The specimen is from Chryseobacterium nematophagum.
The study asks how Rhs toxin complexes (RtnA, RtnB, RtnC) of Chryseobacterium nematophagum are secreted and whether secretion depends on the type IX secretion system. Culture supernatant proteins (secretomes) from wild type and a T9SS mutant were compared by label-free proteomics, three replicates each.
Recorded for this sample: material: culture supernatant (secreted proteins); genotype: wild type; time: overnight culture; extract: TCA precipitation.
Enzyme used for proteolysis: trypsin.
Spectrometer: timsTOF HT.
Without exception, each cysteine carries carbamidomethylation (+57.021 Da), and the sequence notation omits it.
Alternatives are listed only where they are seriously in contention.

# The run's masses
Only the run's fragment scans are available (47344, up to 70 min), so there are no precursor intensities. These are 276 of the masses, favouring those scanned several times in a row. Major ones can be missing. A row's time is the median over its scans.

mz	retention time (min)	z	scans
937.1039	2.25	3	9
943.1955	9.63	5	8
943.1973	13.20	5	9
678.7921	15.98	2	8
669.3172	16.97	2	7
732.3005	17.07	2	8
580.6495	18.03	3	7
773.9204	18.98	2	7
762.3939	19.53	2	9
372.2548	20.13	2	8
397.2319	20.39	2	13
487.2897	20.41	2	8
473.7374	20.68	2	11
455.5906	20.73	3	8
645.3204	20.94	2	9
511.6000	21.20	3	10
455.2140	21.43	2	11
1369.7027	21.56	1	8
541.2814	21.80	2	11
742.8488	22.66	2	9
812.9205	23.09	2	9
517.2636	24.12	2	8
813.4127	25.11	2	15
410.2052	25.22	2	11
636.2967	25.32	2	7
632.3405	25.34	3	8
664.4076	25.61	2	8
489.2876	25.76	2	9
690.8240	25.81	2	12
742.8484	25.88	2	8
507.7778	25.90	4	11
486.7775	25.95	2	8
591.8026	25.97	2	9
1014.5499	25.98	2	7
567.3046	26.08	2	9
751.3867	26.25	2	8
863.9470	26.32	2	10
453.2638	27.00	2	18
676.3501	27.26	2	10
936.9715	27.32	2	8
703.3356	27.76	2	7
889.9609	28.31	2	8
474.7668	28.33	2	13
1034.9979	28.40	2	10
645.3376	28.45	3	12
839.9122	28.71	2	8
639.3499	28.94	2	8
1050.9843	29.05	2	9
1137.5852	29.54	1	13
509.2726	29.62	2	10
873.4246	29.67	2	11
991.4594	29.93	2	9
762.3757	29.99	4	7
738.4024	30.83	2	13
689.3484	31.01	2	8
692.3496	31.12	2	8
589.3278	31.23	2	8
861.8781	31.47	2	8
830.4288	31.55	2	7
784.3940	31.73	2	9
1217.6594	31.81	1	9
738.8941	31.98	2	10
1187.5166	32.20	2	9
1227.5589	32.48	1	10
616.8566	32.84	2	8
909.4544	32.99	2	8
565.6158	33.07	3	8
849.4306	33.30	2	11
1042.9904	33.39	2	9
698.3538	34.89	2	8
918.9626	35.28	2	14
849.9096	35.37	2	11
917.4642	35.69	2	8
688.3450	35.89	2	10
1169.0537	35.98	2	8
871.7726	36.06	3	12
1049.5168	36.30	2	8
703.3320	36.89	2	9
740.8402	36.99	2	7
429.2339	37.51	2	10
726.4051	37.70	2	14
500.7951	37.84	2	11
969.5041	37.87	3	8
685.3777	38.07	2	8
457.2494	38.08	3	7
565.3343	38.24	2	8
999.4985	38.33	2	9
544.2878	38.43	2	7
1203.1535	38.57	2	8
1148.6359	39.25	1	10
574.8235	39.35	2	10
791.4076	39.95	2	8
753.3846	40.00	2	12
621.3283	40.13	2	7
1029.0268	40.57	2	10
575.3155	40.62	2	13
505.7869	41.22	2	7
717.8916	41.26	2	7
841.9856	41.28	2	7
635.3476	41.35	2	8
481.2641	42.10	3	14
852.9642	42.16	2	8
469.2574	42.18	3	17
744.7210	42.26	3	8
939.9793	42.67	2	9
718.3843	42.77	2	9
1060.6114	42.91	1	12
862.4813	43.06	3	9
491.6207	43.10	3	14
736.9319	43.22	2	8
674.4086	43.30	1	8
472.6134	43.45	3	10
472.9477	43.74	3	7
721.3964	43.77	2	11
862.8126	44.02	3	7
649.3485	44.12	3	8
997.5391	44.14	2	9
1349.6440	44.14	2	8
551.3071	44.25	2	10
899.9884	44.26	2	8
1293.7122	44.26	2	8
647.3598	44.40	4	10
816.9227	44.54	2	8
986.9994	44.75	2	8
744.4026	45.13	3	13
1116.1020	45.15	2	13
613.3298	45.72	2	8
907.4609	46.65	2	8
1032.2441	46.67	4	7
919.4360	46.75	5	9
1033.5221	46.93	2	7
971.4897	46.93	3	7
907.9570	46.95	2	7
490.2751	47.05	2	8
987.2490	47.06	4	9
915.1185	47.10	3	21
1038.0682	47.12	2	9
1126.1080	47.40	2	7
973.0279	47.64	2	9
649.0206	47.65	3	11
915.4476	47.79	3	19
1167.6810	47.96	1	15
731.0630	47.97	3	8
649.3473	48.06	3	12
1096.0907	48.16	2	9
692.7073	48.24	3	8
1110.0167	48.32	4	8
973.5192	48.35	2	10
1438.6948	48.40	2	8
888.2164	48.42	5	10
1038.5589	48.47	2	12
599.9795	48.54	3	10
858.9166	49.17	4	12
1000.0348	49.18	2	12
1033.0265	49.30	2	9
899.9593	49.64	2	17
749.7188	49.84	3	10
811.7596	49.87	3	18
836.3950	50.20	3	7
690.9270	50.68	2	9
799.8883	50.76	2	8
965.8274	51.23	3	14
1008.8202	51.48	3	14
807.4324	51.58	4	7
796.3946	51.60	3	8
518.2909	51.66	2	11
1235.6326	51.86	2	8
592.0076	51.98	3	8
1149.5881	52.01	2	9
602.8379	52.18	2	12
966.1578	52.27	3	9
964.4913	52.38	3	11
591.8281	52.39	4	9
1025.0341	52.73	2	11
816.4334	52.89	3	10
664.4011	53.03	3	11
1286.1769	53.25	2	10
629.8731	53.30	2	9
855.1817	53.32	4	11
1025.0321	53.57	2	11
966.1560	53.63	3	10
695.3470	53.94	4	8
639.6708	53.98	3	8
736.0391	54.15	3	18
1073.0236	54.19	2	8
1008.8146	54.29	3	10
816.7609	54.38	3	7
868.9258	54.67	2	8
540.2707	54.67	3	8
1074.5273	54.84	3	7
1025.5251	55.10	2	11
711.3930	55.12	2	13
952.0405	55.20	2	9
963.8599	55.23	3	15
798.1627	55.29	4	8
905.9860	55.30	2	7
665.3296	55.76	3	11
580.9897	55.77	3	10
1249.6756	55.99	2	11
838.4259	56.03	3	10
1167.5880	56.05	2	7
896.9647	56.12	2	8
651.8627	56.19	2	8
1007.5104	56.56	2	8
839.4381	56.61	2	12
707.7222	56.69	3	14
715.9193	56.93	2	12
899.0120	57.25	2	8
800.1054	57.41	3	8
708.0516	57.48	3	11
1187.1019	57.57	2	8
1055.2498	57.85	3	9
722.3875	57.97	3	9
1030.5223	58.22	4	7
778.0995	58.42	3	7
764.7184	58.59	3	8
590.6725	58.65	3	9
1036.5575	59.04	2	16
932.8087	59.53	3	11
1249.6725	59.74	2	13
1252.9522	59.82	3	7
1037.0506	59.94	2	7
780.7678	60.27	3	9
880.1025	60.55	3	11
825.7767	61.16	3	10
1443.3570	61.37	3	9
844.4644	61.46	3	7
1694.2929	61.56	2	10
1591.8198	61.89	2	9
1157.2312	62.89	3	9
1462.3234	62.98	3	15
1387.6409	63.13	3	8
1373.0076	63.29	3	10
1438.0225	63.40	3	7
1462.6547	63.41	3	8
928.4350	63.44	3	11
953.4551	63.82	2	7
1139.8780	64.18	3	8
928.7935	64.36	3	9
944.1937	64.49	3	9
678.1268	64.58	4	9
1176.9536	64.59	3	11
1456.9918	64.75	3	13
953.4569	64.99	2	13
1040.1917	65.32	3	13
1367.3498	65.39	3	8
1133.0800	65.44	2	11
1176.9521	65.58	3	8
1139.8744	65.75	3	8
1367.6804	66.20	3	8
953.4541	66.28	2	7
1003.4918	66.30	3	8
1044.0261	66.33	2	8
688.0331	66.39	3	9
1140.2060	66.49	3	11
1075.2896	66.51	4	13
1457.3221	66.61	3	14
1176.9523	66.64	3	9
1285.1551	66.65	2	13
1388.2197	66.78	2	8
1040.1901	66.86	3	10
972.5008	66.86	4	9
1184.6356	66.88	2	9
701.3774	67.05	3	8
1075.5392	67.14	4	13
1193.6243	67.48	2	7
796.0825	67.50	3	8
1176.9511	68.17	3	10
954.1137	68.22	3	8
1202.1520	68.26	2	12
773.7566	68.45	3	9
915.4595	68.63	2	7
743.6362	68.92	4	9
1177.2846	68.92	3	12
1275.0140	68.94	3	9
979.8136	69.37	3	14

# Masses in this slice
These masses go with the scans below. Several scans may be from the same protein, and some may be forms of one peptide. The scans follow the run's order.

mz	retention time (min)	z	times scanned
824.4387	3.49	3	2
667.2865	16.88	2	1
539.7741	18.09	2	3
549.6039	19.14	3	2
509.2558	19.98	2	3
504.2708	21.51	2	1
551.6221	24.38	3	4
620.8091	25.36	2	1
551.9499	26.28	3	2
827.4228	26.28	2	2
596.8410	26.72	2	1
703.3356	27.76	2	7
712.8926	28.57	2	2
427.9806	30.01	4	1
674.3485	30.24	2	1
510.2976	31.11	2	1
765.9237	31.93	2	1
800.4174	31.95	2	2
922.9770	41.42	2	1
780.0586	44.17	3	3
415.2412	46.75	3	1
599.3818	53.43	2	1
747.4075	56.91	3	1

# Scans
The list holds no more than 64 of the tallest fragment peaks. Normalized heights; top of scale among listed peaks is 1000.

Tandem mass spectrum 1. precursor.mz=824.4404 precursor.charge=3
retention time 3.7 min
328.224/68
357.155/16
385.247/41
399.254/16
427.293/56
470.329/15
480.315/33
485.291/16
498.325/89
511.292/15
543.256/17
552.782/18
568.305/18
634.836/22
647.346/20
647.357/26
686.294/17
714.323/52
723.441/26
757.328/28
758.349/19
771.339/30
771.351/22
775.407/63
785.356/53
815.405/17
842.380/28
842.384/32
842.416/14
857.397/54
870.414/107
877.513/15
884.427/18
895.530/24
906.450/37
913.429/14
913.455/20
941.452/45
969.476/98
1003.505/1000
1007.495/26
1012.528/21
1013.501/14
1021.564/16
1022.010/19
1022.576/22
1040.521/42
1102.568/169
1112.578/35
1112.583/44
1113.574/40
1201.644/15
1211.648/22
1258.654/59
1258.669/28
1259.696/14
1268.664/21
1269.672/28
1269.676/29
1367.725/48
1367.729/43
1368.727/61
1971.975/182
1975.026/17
Marked peaks: -
Assignment: unassigned
A peptide near this m/z would explain some peaks: TLIVAPQTAGCVGVVPMQCLQVK, 3+, precursor 823.77. Ions: 328.224 b_3; 427.293 b_4; 498.325 b_5; 647.357 y_5; 723.441 b_7; 895.530 b_9; 906.450 y_7; 1003.505 y_8; 1102.568 y_9; 1112.578 b_11; 1201.644 y_10; 1211.648 b_12; 1258.669 y_11; 1268.664 b_13; 1367.729 b_14; 1971.975 y_18

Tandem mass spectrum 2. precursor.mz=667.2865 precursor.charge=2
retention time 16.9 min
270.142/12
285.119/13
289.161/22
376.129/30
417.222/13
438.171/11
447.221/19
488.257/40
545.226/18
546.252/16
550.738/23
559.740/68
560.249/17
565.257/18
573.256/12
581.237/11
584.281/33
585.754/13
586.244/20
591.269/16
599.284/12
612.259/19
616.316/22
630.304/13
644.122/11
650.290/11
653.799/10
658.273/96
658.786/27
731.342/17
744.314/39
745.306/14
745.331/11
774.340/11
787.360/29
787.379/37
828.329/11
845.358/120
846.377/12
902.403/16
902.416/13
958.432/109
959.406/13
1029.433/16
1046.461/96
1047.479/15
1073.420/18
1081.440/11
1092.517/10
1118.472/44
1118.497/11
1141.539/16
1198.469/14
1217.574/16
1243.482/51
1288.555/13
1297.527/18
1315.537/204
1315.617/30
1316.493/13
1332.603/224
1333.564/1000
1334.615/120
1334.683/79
Marked peaks: 447.221 y_5; 584.281 y_6 +H; 744.314 y_7 +C; 845.358 y_8 +T; 958.432 y_9 +I; 1118.472 y_10 +C; 559.740 y_10²⁺; 376.129 b_3 +TNC; 1073.420 b_9; 828.329 y_8-NH3; 550.738 y_10-H2O²⁺; 658.273 parent-H2O²⁺; 1333.564 parent
Assignment: TNCITCHGEGGK
Match probability: 0.99
Could also be: none in contention

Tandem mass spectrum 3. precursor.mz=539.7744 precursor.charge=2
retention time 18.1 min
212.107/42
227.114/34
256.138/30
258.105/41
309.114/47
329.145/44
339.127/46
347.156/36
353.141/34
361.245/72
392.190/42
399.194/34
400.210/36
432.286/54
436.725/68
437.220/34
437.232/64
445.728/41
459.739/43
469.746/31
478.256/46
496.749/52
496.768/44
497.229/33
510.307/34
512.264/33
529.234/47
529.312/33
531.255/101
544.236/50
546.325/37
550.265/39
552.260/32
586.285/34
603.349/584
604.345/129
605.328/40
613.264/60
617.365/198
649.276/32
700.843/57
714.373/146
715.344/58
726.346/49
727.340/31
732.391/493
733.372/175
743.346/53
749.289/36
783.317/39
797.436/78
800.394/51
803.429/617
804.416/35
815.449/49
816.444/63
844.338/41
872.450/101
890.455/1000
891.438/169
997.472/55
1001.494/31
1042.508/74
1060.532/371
Marked peaks: 361.245 y_3 +TIK; 432.286 y_4 +A; 546.325 y_5 +N; 603.349 y_6 +G; 732.391 y_7 +E; 803.429 y_8 +A; 890.455 y_9 +S; 445.728 y_9²⁺; 347.156 b_4; 714.373 y_7-H2O; 872.450 y_9-H2O; 436.725 y_9-H2O²⁺; 437.220 y_9-NH3²⁺; 258.105 b_3-H2O; 329.145 b_4-H2O; 531.255 parent-NH3²⁺
Assignment: STSAEGNATIK
Match probability: 0.99
Could also be: none in contention

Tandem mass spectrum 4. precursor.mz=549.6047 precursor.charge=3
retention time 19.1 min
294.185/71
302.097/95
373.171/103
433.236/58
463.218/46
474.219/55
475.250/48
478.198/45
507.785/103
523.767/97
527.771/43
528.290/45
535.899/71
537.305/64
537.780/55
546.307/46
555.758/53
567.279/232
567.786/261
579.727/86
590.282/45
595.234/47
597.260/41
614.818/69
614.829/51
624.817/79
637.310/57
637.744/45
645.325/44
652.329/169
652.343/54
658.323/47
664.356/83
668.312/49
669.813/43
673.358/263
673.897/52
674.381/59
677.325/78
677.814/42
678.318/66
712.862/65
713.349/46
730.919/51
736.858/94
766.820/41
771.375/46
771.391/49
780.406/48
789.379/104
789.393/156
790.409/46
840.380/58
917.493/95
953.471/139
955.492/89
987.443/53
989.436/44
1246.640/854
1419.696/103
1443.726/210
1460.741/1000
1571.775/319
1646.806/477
Marked peaks: 294.185 y_2 +FK; 537.305 y_4 +KD; 652.329 y_5 +D; 789.393 y_6 +H; 917.493 y_7 +K; 523.767 y_8²⁺ +E; 567.279 y_9²⁺ +S; 1246.640 y_10 +I; 673.358 y_11²⁺ +V; 1460.741 y_12 +D; 302.097 b_3 +GED; 555.758 b_10²⁺; 677.325 b_12²⁺ +KD; 771.375 y_6-H2O; 614.818 y_10-H2O²⁺; 664.356 y_11-H2O²⁺; 1443.726 y_12-NH3; 1571.775 y_13-H2O; 668.312 b_12-H2O²⁺; 1646.806 parent; 567.786 y_9²⁺+i
Assignment: GEDVISEKHDKDFK
Match probability: 0.99
Could also be: none in contention

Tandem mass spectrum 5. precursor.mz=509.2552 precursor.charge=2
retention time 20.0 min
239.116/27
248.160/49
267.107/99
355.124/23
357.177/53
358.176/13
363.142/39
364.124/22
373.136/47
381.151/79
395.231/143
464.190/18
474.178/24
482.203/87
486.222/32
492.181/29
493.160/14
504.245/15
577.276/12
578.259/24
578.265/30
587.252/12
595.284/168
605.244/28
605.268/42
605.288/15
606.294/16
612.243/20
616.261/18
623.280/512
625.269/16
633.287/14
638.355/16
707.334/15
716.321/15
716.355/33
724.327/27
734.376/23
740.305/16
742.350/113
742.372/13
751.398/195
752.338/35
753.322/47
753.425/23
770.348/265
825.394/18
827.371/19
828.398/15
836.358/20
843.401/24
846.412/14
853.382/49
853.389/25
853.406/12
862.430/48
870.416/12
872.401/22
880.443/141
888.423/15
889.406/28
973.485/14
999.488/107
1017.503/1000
Marked peaks: 248.160 y_2 +TK; 395.231 y_3 +F; 751.398 y_6 +NEI; 880.443 y_7 +E; 267.107 b_2 +HE; 381.151 b_3 +N; 623.280 b_5 +EI; 770.348 b_6 +F; 734.376 y_6-NH3; 862.430 y_7-H2O; 363.142 b_3-H2O; 364.124 b_3-NH3; 492.181 b_4-H2O; 605.268 b_5-H2O; 752.338 b_6-H2O; 753.322 b_6-NH3; 853.382 b_7-H2O; 239.116 a_2; 595.284 a_5; 742.350 a_6; 1017.503 parent; 355.124 internal ENE-H2O; 357.177 internal NEI; 373.136 internal ENE; 486.222 internal ENEI; 504.245 internal NEIF
Assignment: HENEIFTK
Match probability: 0.99
Could also be: none in contention

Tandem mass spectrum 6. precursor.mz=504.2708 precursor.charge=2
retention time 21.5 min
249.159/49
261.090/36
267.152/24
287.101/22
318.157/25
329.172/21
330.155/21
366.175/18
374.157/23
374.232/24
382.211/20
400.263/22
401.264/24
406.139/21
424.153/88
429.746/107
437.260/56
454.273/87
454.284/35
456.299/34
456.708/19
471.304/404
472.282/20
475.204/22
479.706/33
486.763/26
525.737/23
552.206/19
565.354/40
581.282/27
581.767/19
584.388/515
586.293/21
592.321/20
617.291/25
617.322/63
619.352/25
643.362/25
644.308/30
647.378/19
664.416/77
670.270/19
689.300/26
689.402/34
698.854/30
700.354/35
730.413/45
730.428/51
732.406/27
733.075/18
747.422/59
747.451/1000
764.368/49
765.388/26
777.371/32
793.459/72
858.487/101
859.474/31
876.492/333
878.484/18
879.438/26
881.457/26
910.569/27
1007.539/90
Marked peaks: 400.263 y_3 +RPK; 471.304 y_4 +A; 584.388 y_5 +I; 747.451 y_6 +Y; 374.232 y_6²⁺; 876.492 y_7 +E; 261.090 b_2 +ME; 424.153 b_3 +Y; 764.368 b_6 +IAR; 454.273 y_4-NH3; 730.428 y_6-NH3; 858.487 y_7-H2O; 859.474 y_7-NH3; 429.746 y_7-H2O²⁺; 406.139 b_3-H2O; 1007.539 parent
Assignment: MEYIARPK
Match probability: 0.99
Could also be: none in contention

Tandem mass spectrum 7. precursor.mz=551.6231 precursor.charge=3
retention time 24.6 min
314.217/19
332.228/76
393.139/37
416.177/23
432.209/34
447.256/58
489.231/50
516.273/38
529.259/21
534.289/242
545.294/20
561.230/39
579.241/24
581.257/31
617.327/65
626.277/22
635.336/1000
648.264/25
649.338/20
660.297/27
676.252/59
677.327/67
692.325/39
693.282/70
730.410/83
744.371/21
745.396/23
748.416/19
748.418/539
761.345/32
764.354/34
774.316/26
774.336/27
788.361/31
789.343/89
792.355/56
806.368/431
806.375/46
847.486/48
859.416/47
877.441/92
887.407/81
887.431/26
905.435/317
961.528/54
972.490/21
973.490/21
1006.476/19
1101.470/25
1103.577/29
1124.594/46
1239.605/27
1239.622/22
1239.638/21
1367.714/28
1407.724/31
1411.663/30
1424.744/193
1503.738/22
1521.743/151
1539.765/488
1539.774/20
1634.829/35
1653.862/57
Marked peaks: 332.228 y_3 +KGK; 447.256 y_4 +D; 534.289 y_5 +S; 635.336 y_6 +T; 748.418 y_7 +L; 847.486 y_8 +V; 961.528 y_9 +N; 1124.594 y_10 +Y; 1239.622 y_11 +D; 1367.714 y_12 +K; 1424.744 y_13 +G; 1539.765 y_14 +D; 529.259 b_5; 692.325 b_6 +Y; 806.368 b_7 +N; 905.435 b_8 +V; 314.217 y_3-H2O; 516.273 y_5-H2O; 617.327 y_6-H2O; 730.410 y_7-H2O; 1521.743 y_14-H2O; 788.361 b_7-H2O; 789.343 b_7-NH3; 887.431 b_8-H2O; 877.441 a_8; 393.139 internal DYN; 416.177 internal DGKD; 432.209 internal TSDK
Assignment: IDGKDYNVLTSDKGK
Match probability: 0.99
Could also be: none in contention

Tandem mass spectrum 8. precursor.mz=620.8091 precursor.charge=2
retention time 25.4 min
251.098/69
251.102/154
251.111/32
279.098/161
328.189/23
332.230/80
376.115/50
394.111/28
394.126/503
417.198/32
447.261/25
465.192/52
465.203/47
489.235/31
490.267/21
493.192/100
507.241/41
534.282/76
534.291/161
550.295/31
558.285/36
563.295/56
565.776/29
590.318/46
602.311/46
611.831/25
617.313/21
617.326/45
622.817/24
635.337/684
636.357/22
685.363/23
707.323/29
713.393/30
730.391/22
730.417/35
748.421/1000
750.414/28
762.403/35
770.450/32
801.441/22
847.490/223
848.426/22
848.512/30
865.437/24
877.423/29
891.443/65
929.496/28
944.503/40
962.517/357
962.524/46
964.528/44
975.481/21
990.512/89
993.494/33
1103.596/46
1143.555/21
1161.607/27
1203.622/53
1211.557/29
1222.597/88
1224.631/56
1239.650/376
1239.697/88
Compared with scan 7, this peptide measures about 412.24 Da lighter. Shared peaks include that scan's y_3, y_4, y_5, y_6, y_7 and y_8. Shifted by that mass: scan 7's b_7 to 394.126 (b_3 here), b_8 to 493.192 (b_4 here).
Marked peaks: 332.230 y_3 +KGK; 447.261 y_4 +D; 534.291 y_5 +S; 635.337 y_6 +T; 748.421 y_7 +L; 847.490 y_8 +V; 962.517 y_9 +N(+0.98); 563.295 y_10²⁺ +Y; 279.098 b_2 +DY; 394.126 b_3 +N(+0.98); 493.192 b_4 +V; 707.323 b_6 +LT; 617.326 y_6-H2O; 730.417 y_7-H2O; 944.503 y_9-H2O; 376.115 b_3-H2O; 251.102 a_2; 328.189 internal N(+0.98)VL; 417.198 internal LTSD
Assignment: DYN(+0.98)VLTSDKGK
Match probability: 0.99
Could also be: none in contention

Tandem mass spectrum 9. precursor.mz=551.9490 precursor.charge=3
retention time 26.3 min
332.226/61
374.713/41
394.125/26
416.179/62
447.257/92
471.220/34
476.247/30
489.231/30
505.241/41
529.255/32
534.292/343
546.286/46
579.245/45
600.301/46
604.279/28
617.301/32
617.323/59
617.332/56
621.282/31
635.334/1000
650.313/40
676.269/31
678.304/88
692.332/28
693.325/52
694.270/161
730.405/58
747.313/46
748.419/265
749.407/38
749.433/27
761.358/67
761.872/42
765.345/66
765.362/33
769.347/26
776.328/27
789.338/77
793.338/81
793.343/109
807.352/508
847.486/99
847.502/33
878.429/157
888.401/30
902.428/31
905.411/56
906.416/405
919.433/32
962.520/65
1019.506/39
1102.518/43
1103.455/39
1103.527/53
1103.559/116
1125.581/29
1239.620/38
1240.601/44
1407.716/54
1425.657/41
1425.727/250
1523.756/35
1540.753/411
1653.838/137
Relative to scan 7, the neutral mass is about 0.98 Da heavier. Recurring here: scan 7's b_5, b_6, y_3, y_4, y_5, y_6, y_7 and y_8. Moved by the same mass: that scan's b_7 to 807.352, b_8 to 906.416, y_9 to 962.520, y_10 to 1125.581, y_11 to 1240.601.
Marked peaks: 332.226 y_3 +KGK; 447.257 y_4 +D; 534.292 y_5 +S; 635.334 y_6 +T; 748.419 y_7 +L; 374.713 y_7²⁺; 847.486 y_8 +V; 962.520 y_9 +N(+0.98); 1125.581 y_10 +Y; 1240.601 y_11 +D; 1425.727 y_13 +GK; 1540.753 y_14 +D; 529.255 b_5; 692.332 b_6 +Y; 807.352 b_7 +N(+0.98); 906.416 b_8 +V; 1019.506 b_9 +L; 617.323 y_6-H2O; 730.405 y_7-H2O; 1407.716 y_13-H2O; 761.872 y_14-H2O²⁺; 789.338 b_7-H2O; 888.401 b_8-H2O; 1103.527 b_10-NH3; 878.429 a_8; 1653.838 parent; 394.125 internal DYN(+0.98); 416.179 internal DGKD
Assignment: IDGKDYN(+0.98)VLTSDKGK
Match probability: 0.99
Could also be: none in contention

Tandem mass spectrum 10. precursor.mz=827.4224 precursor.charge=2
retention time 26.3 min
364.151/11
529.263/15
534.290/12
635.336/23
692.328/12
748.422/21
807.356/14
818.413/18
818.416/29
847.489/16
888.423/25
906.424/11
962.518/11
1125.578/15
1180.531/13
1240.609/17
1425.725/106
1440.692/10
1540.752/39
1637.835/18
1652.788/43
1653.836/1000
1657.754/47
Same neutral mass as scan 9, at another charge and at about the same time. The peaks in common include scan 9's y_6, y_7, y_8, y_9, y_10, y_11, y_13 and y_14.
Marked peaks: 534.290 y_5; 635.336 y_6 +T; 748.422 y_7 +L; 847.489 y_8 +V; 962.518 y_9 +N(+0.98); 1125.578 y_10 +Y; 1240.609 y_11 +D; 1425.725 y_13 +GK; 1540.752 y_14 +D; 529.263 b_5; 692.328 b_6 +Y; 807.356 b_7 +N(+0.98); 906.424 b_8 +V; 818.416 parent-H2O²⁺; 1653.836 parent
Assignment: IDGKDYN(+0.98)VLTSDKGK
Match probability: 0.99
Could also be: none in contention

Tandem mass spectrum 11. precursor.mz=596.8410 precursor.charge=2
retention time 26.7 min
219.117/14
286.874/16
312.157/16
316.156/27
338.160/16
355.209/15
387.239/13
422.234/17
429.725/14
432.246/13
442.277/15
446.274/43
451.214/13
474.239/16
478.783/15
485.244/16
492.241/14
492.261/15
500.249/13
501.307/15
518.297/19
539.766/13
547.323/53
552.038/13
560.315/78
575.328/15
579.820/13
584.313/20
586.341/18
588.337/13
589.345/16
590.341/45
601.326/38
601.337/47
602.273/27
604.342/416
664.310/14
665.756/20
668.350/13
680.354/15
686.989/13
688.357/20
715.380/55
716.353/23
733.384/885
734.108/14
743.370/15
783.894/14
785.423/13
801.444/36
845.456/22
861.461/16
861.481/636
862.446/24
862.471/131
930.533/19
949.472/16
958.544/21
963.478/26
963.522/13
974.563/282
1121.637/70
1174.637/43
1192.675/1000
Marked peaks: 446.274 y_4; 547.323 y_5 +T; 604.342 y_6 +G; 733.384 y_7 +E; 861.481 y_8 +K; 974.563 y_9 +I; 1121.637 y_10 +F; 219.117 b_2 +AF; 589.345 b_5 +IKE; 316.156 y_3-NH3; 586.341 y_6-H2O; 715.380 y_7-H2O; 716.353 y_7-NH3; 478.783 y_9-H2O²⁺; 442.277 b_4-H2O; 422.234 b_8-NH3²⁺; 1192.675 parent; 518.297 internal FIKE
Assignment: AFIKEGTITGR
Match probability: 0.99
Could also be: none in contention

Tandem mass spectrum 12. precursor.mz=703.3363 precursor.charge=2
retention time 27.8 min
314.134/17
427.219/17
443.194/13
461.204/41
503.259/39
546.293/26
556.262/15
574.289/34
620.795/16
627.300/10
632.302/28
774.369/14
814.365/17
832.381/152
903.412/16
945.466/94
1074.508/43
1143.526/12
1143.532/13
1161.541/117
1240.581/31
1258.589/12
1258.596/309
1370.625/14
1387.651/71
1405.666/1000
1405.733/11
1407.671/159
Marked peaks: 503.259 y_5; 632.302 y_6 +E; 832.381 y_8 +EA; 945.466 y_9 +I; 1074.508 y_10 +E; 1161.541 y_11 +S; 1258.589 y_12 +P; 461.204 b_4; 574.289 b_5 +I; 774.369 b_7 +EA; 903.412 b_8 +E; 814.365 y_8-H2O; 1143.526 y_11-H2O; 1240.581 y_12-H2O; 620.795 y_12-H2O²⁺; 443.194 b_4-H2O; 546.293 a_5; 1405.666 parent; 314.134 internal PSE; 427.219 internal PSEI; 556.262 internal PSEIE; 627.300 internal PSEIEA
Assignment: FPSEIEAEGNGQK
Match probability: 0.99
Could also be: none in contention

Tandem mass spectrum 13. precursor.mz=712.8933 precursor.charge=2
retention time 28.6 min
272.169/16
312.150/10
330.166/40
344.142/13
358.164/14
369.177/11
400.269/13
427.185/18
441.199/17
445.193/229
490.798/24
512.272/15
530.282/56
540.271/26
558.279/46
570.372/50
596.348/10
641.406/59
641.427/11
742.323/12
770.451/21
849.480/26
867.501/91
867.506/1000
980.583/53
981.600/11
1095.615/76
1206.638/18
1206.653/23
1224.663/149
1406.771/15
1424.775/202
Marked peaks: -
Assignment: unassigned

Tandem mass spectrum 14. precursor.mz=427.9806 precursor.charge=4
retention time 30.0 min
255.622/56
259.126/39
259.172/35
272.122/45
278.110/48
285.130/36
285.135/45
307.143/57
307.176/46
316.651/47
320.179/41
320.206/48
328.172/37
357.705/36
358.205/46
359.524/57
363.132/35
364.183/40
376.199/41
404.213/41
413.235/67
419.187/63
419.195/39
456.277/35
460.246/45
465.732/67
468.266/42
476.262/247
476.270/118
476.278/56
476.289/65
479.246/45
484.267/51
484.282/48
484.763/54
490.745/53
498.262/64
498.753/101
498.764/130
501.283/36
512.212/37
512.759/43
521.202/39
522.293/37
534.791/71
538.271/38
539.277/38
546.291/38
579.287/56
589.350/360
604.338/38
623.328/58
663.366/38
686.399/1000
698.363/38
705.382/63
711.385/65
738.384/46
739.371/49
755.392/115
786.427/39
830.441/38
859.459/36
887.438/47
Marked peaks: 476.262 y_4; 589.350 y_5 +I; 686.399 y_6 +P; 484.267 y_9²⁺ +SGH; 534.791 y_10²⁺ +T; 786.427 y_14²⁺; 285.135 b_2 +HF; 413.235 b_3 +K; 739.371 b_13²⁺; 255.622 b_4-H2O²⁺; 623.328 b_5-H2O
Assignment: HFKDLTSGHPIIMGR
Match probability: 0.99
Could also be: none in contention

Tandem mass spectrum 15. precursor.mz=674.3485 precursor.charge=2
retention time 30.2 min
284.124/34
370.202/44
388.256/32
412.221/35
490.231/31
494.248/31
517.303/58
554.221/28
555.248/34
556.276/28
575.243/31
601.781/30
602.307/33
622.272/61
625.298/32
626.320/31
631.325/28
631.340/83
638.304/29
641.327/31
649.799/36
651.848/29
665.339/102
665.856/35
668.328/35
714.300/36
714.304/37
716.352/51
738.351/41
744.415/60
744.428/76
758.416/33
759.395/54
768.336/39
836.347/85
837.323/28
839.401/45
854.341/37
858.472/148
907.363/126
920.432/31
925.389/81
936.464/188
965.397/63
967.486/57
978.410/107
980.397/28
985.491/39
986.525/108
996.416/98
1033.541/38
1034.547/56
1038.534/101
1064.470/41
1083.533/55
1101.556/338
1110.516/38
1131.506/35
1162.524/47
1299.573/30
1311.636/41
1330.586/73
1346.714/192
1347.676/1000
Marked peaks: 388.256 y_3 +IQK; 517.303 y_4 +E; 631.340 y_5 +N; 744.428 y_6 +L; 858.472 y_7 +N; 986.525 y_8 +Q; 1101.556 y_9 +D; 490.231 b_4; 1083.533 y_9-H2O; 665.339 parent-H2O²⁺
Assignment: FVDQNLNEIQK
Match probability: 0.99
Could also be: none in contention

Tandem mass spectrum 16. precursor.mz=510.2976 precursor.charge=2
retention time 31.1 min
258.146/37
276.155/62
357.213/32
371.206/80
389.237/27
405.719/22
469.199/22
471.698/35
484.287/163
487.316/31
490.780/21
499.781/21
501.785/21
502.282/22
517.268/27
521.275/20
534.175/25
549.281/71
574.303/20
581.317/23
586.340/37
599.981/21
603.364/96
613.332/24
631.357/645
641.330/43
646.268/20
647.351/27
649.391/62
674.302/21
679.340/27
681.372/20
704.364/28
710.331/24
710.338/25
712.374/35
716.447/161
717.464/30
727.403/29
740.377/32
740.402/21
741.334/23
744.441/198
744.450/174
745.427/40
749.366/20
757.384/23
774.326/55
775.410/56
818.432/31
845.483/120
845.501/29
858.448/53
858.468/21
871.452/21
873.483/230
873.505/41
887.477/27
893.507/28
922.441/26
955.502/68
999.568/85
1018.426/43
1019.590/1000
Marked peaks: 276.155 y_2 +EK; 389.237 y_3 +I; 649.391 y_5 +IF; 371.206 b_3 +RVD; 484.287 b_4 +I; 631.357 b_5 +F; 744.441 b_6 +I; 873.483 b_7 +E; 258.146 y_2-H2O; 845.483 y_7-H2O; 603.364 a_5; 716.447 a_6; 501.785 parent-NH3²⁺; 1019.590 parent
Assignment: RVDIFIEK
Match probability: 0.98
Could also be: none in contention

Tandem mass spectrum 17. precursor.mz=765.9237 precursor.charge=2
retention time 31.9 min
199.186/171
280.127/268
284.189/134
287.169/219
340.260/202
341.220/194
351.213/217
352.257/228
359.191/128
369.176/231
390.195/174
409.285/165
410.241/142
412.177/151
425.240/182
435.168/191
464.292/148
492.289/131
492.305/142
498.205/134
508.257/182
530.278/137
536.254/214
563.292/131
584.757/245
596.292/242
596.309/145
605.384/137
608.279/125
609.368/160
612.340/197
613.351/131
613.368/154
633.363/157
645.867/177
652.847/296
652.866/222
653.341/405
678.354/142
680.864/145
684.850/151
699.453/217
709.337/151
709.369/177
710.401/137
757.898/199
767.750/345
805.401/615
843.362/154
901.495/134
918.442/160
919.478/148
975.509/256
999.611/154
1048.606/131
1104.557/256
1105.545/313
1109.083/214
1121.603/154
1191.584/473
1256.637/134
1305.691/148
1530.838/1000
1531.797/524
Marked peaks: 633.363 y_6; 805.401 y_8 +GD; 975.509 y_10 +GL; 1104.557 y_11 +Q(+0.98); 1191.584 y_12 +S; 596.292 y_12²⁺; 652.847 y_13²⁺ +L; 709.369 y_14²⁺ +I; 340.260 b_3 +IIL; 613.351 b_6 +SQ(+0.98)G; 1256.637 b_13; 409.285 b_4-H2O; 1530.838 parent
Assignment: IILSQ(+0.98)GLGDATADKK
Match probability: 0.99
Could also be: none in contention

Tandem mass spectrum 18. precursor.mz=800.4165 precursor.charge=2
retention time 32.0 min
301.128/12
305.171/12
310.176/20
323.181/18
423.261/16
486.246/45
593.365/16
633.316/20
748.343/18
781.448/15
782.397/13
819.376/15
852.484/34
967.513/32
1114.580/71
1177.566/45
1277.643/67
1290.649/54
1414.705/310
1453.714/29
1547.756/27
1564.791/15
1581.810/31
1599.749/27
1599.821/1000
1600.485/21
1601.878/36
Marked peaks: 310.176 y_2 +YK; 423.261 y_3 +L; 593.365 y_5 +GL; 781.448 y_7 +ST; 852.484 y_8 +A; 967.513 y_9 +D; 1114.580 y_10 +F; 1277.643 y_11 +Y; 1414.705 y_12 +H; 323.181 b_3 +GKH; 486.246 b_4 +Y; 633.316 b_5 +F; 748.343 b_6 +D; 819.376 b_7 +A; 1177.566 b_11; 1290.649 b_12 +L; 1453.714 b_13 +Y; 305.171 b_3-H2O; 1599.821 parent; 301.128 internal HY
Assignment: GKHYFDASTGLLYK
Match probability: 0.99
Could also be: none in contention

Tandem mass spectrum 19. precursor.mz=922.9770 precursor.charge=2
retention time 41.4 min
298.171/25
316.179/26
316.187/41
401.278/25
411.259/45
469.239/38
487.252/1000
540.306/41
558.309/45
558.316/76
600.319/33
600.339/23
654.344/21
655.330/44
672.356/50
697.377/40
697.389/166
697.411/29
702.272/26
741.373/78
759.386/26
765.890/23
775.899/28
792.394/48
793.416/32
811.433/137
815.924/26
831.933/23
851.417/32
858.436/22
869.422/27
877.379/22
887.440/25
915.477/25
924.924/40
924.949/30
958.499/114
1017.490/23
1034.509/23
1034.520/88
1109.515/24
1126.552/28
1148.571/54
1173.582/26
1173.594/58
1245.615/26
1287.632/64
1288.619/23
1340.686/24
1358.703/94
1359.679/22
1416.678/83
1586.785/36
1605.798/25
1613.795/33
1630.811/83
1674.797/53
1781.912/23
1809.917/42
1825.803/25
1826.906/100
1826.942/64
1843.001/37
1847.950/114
Marked peaks: 487.252 y_4; 600.339 y_5 +I; 697.389 y_6 +P; 811.433 y_7 +N; 958.499 y_8 +F; 1173.594 y_10 +SQ; 1287.632 y_11 +N; 1416.678 y_12 +E; 1630.811 y_14 +TI; 316.187 b_3 +TLT; 558.316 b_5 +IE; 672.356 b_6 +N; 759.386 b_7 +S; 887.440 b_8 +Q; 1034.520 b_9 +F; 1148.571 b_10 +N; 1245.615 b_11 +P; 1358.703 b_12 +I; 469.239 y_4-H2O; 793.416 y_7-H2O; 1613.795 y_14-NH3; 411.259 b_4-H2O; 540.306 b_5-H2O; 654.344 b_6-H2O; 655.330 b_6-NH3; 741.373 b_7-H2O; 1017.490 b_9-NH3; 1340.686 b_12-H2O
Assignment: TLTIENSQFNPIPQDK
Match probability: 0.99
Could also be: none in contention

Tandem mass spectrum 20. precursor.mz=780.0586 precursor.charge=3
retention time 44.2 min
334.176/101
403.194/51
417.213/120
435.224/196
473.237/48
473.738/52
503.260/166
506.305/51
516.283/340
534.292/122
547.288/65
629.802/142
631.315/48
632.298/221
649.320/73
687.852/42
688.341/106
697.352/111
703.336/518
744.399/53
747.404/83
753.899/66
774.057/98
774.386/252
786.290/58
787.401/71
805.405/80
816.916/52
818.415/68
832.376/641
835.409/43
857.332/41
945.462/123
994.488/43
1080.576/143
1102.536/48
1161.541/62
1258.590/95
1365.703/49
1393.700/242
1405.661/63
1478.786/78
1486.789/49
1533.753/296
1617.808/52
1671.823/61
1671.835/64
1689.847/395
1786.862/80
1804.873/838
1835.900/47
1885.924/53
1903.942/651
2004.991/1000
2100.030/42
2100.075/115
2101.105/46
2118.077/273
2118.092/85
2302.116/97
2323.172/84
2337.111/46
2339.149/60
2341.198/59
Against scan 12, this peptide measures about 932.50 Da heavier. Recurring here: that scan's y_5, y_6, y_8, y_9, y_11 and y_12. Moved by the same mass: that scan's b_4 to 1393.700 (b_13 here), b_8 to 1835.900 (b_17 here).
Marked peaks: 503.260 y_5; 632.298 y_6 +E; 703.336 y_7 +A; 832.376 y_8 +E; 945.462 y_9 +I; 473.237 y_9²⁺; 1161.541 y_11 +SE; 1258.590 y_12 +P; 629.802 y_12²⁺; 1405.661 y_13 +F; 1533.753 y_14 +K; 816.916 y_15²⁺ +V; 1689.847 y_16 +G; 1804.873 y_17 +D; 1903.942 y_18 +V; 2004.991 y_19 +T; 2118.077 y_20 +L; 334.176 b_3 +GYL; 435.224 b_4 +T; 534.292 b_5 +V; 649.320 b_6 +D; 805.405 b_8 +GV; 1080.576 b_10 +KF; 1393.700 b_13 +PSE; 697.352 b_13²⁺; 753.899 b_14²⁺ +I; 818.415 b_15²⁺ +E; 1835.900 b_17 +AE; 1671.835 y_16-H2O; 1786.862 y_17-H2O; 1885.924 y_18-H2O; 994.488 y_19-NH3²⁺; 2100.075 y_20-H2O; 417.213 b_4-H2O; 516.283 b_5-H2O; 631.315 b_6-H2O; 787.401 b_8-H2O; 1617.808 b_15-H2O; 1365.703 a_13; 774.057 parent-H2O³⁺; 774.386 parent-NH3³⁺; 473.738 y_9²⁺+i
Assignment: GYLTVDGVKFPSEIEAEGNGQK
Match probability: 0.99
Could also be: none in contention

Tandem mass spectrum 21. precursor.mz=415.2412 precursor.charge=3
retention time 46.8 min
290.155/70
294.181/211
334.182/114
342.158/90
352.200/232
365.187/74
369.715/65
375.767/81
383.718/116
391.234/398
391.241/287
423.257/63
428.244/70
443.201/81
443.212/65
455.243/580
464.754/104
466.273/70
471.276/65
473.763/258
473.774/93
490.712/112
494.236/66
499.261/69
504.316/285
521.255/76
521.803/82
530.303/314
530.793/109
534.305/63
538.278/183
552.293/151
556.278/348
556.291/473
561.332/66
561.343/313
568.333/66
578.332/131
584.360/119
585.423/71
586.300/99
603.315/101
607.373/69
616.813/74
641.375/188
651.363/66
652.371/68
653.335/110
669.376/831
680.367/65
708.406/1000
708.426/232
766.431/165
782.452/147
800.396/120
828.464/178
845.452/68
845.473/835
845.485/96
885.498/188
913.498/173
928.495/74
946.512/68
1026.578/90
Marked peaks: 294.181 y_2 +FK; 391.234 y_3 +P; 504.316 y_4 +L; 561.343 y_5 +G; 708.406 y_6 +F; 845.473 y_7 +H; 946.512 y_8 +T; 473.763 y_8²⁺; 530.303 y_9²⁺ +L; 928.495 y_8-H2O; 464.754 y_8-H2O²⁺; 578.332 y_10-NH3²⁺; 342.158 internal HFG; 352.200 internal LTH; 443.201 internal THFG; 455.243 internal HFGL
Assignment: ALLTHFGLPFK
Match probability: 0.90
Could also be: none in contention

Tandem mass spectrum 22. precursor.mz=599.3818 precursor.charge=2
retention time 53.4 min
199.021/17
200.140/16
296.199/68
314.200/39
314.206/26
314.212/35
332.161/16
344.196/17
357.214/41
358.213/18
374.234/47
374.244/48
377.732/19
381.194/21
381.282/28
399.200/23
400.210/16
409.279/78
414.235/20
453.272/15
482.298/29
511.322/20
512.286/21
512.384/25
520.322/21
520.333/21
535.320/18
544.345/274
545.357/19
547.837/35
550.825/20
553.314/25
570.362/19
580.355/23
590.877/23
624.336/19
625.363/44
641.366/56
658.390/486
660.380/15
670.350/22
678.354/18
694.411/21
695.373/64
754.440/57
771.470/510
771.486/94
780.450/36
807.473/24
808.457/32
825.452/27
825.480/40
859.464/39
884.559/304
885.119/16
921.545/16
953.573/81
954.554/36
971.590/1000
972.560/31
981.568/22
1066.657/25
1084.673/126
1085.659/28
Marked peaks: 374.244 y_3 +NIK; 544.345 y_5 +GL; 658.390 y_6 +N; 771.470 y_7 +L; 884.559 y_8 +L; 971.590 y_9 +S; 1084.673 y_10 +L; 314.206 b_3 +LLS; 357.214 y_3-NH3; 641.366 y_6-NH3; 754.440 y_7-NH3; 953.573 y_9-H2O; 954.554 y_9-NH3; 1066.657 y_10-H2O; 296.199 b_3-H2O; 409.279 b_4-H2O; 694.411 b_7-NH3; 921.545 b_9-NH3; 399.200 internal NGLN
Assignment: LLSLLNGLNIK
Match probability: 0.99
Could also be: none in contention

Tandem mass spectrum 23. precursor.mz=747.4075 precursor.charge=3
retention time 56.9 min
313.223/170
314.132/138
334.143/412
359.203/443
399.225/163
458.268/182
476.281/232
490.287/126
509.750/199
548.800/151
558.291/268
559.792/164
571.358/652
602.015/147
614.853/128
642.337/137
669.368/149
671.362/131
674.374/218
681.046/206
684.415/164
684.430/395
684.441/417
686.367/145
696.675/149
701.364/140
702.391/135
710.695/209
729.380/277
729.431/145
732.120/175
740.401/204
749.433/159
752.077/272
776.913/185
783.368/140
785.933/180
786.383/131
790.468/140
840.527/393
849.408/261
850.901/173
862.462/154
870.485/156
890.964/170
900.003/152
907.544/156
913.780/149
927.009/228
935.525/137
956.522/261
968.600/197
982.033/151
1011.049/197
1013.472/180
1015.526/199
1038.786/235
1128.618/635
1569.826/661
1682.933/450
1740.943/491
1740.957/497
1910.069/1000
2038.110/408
Marked peaks: 686.367 y_5; 1015.526 y_8 +IDT; 1128.618 y_9 +I; 1569.826 y_13; 1682.933 y_14 +L; 870.485 y_15²⁺ +G; 927.009 y_16²⁺ +L; 1910.069 y_17 +G; 2038.110 y_18 +Q; 558.291 b_6; 671.362 b_7 +L; 776.913 y_13-NH3²⁺; 1011.049 y_18-NH3²⁺; 314.132 b_3-NH3; 399.225 internal GLID
Assignment: TTQGLGLIDNVIIDTHFVQR
Match probability: 0.90
Could also be: none in contention
Looks chimeric with: AFDLPNGAPYNLQGVIIVPSR, 3+, precursor 747.74. Ions: 334.143 b_3; 359.203 y_3; 571.358 y_5; 684.441 y_6; 786.383 b_8; 840.527 y_8

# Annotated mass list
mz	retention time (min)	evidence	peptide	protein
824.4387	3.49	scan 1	unlabelled	-
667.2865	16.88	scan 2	TNCITCHGEGGK	Cytochrome C (A0A3M7L5I2)
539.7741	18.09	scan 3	STSAEGNATIK	Outer membrane lipoprotein carrier protein LolA (A0A3M7LCP9)
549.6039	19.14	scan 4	GEDVISEKHDKDFK	DUF3276 family protein (A0A3M7TJG7)
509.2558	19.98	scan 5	HENEIFTK	DUF3276 family protein (A0A3M7TJG7)
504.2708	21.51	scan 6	MEYIARPK	rplE
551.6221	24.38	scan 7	IDGKDYNVLTSDKGK	Outer membrane lipoprotein carrier protein LolA (A0A3M7LCP9)
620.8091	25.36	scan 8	DYN(+0.98)VLTSDKGK	Outer membrane lipoprotein carrier protein LolA (A0A3M7LCP9)
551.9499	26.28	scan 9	IDGKDYN(+0.98)VLTSDKGK	Outer membrane lipoprotein carrier protein LolA (A0A3M7LCP9)
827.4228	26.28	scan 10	IDGKDYN(+0.98)VLTSDKGK	Outer membrane lipoprotein carrier protein LolA (A0A3M7LCP9)
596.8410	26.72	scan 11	AFIKEGTITGR	Cytochrome C (A0A3M7L5I2)
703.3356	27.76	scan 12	FPSEIEAEGNGQK	Outer membrane lipoprotein carrier protein LolA (A0A3M7LCP9)
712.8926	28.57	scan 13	unlabelled	-
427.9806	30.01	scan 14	HFKDLTSGHPIIMGR	Dihydrofolate reductase (A0A3M7TCQ6)
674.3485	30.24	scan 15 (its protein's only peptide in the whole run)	FVDQNLNEIQK	Uncharacterized protein (A0A3M7LA95) (rests on one peptide)
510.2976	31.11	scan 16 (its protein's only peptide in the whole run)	RVDIFIEK	Imidazolonepropionase (A0A3M7L651) (rests on one peptide)
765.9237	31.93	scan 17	IILSQ(+0.98)GLGDATADKK	rplE
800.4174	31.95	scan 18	GKHYFDASTGLLYK	Outer membrane lipoprotein carrier protein LolA (A0A3M7LCP9)
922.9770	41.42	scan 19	TLTIENSQFNPIPQDK	Cyanophycinase (A0A3M7TK37)
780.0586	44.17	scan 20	GYLTVDGVKFPSEIEAEGNGQK	Outer membrane lipoprotein carrier protein LolA (A0A3M7LCP9)
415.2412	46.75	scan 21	ALLTHFGLPFK	rplE
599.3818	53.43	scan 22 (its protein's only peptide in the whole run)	LLSLLNGLNIK	DUF6438 domain-containing protein (A0A3M7L9X7) (rests on one peptide)
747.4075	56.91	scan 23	TTQGLGLIDNVIIDTHFVQR	Cyanophycinase (A0A3M7TK37)

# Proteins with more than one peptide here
- Scans 2 and 11: 2 peptides of Cytochrome C (D1632_16880, A0A3M7L5I2). These scans cover residues 194-205 and 245-255 of its 295 residues.
- Scans 3, 7, 8, 9, 10, 12, 18 and 20: 6 peptides of Outer membrane lipoprotein carrier protein LolA (D1632_06185, A0A3M7LCP9). These scans cover residues 148-207 of its 227 residues.
- Scans 4 and 5: 2 peptides of DUF3276 family protein (D1631_17570, A0A3M7TJG7). These scans cover residues 8-15 and 86-99 of its 111 residues.
- Scans 6, 17 and 21: 3 peptides of Large ribosomal subunit protein uL5 (rplE, A0A3M7TB94). These scans cover residues 1-8, 37-51 and 171-181 of its 183 residues.
- Scans 19 and 23: 2 peptides of Cyanophycinase (D1631_11810, A0A3M7TK37). These scans cover residues 175-194 and 280-295 of its 295 residues.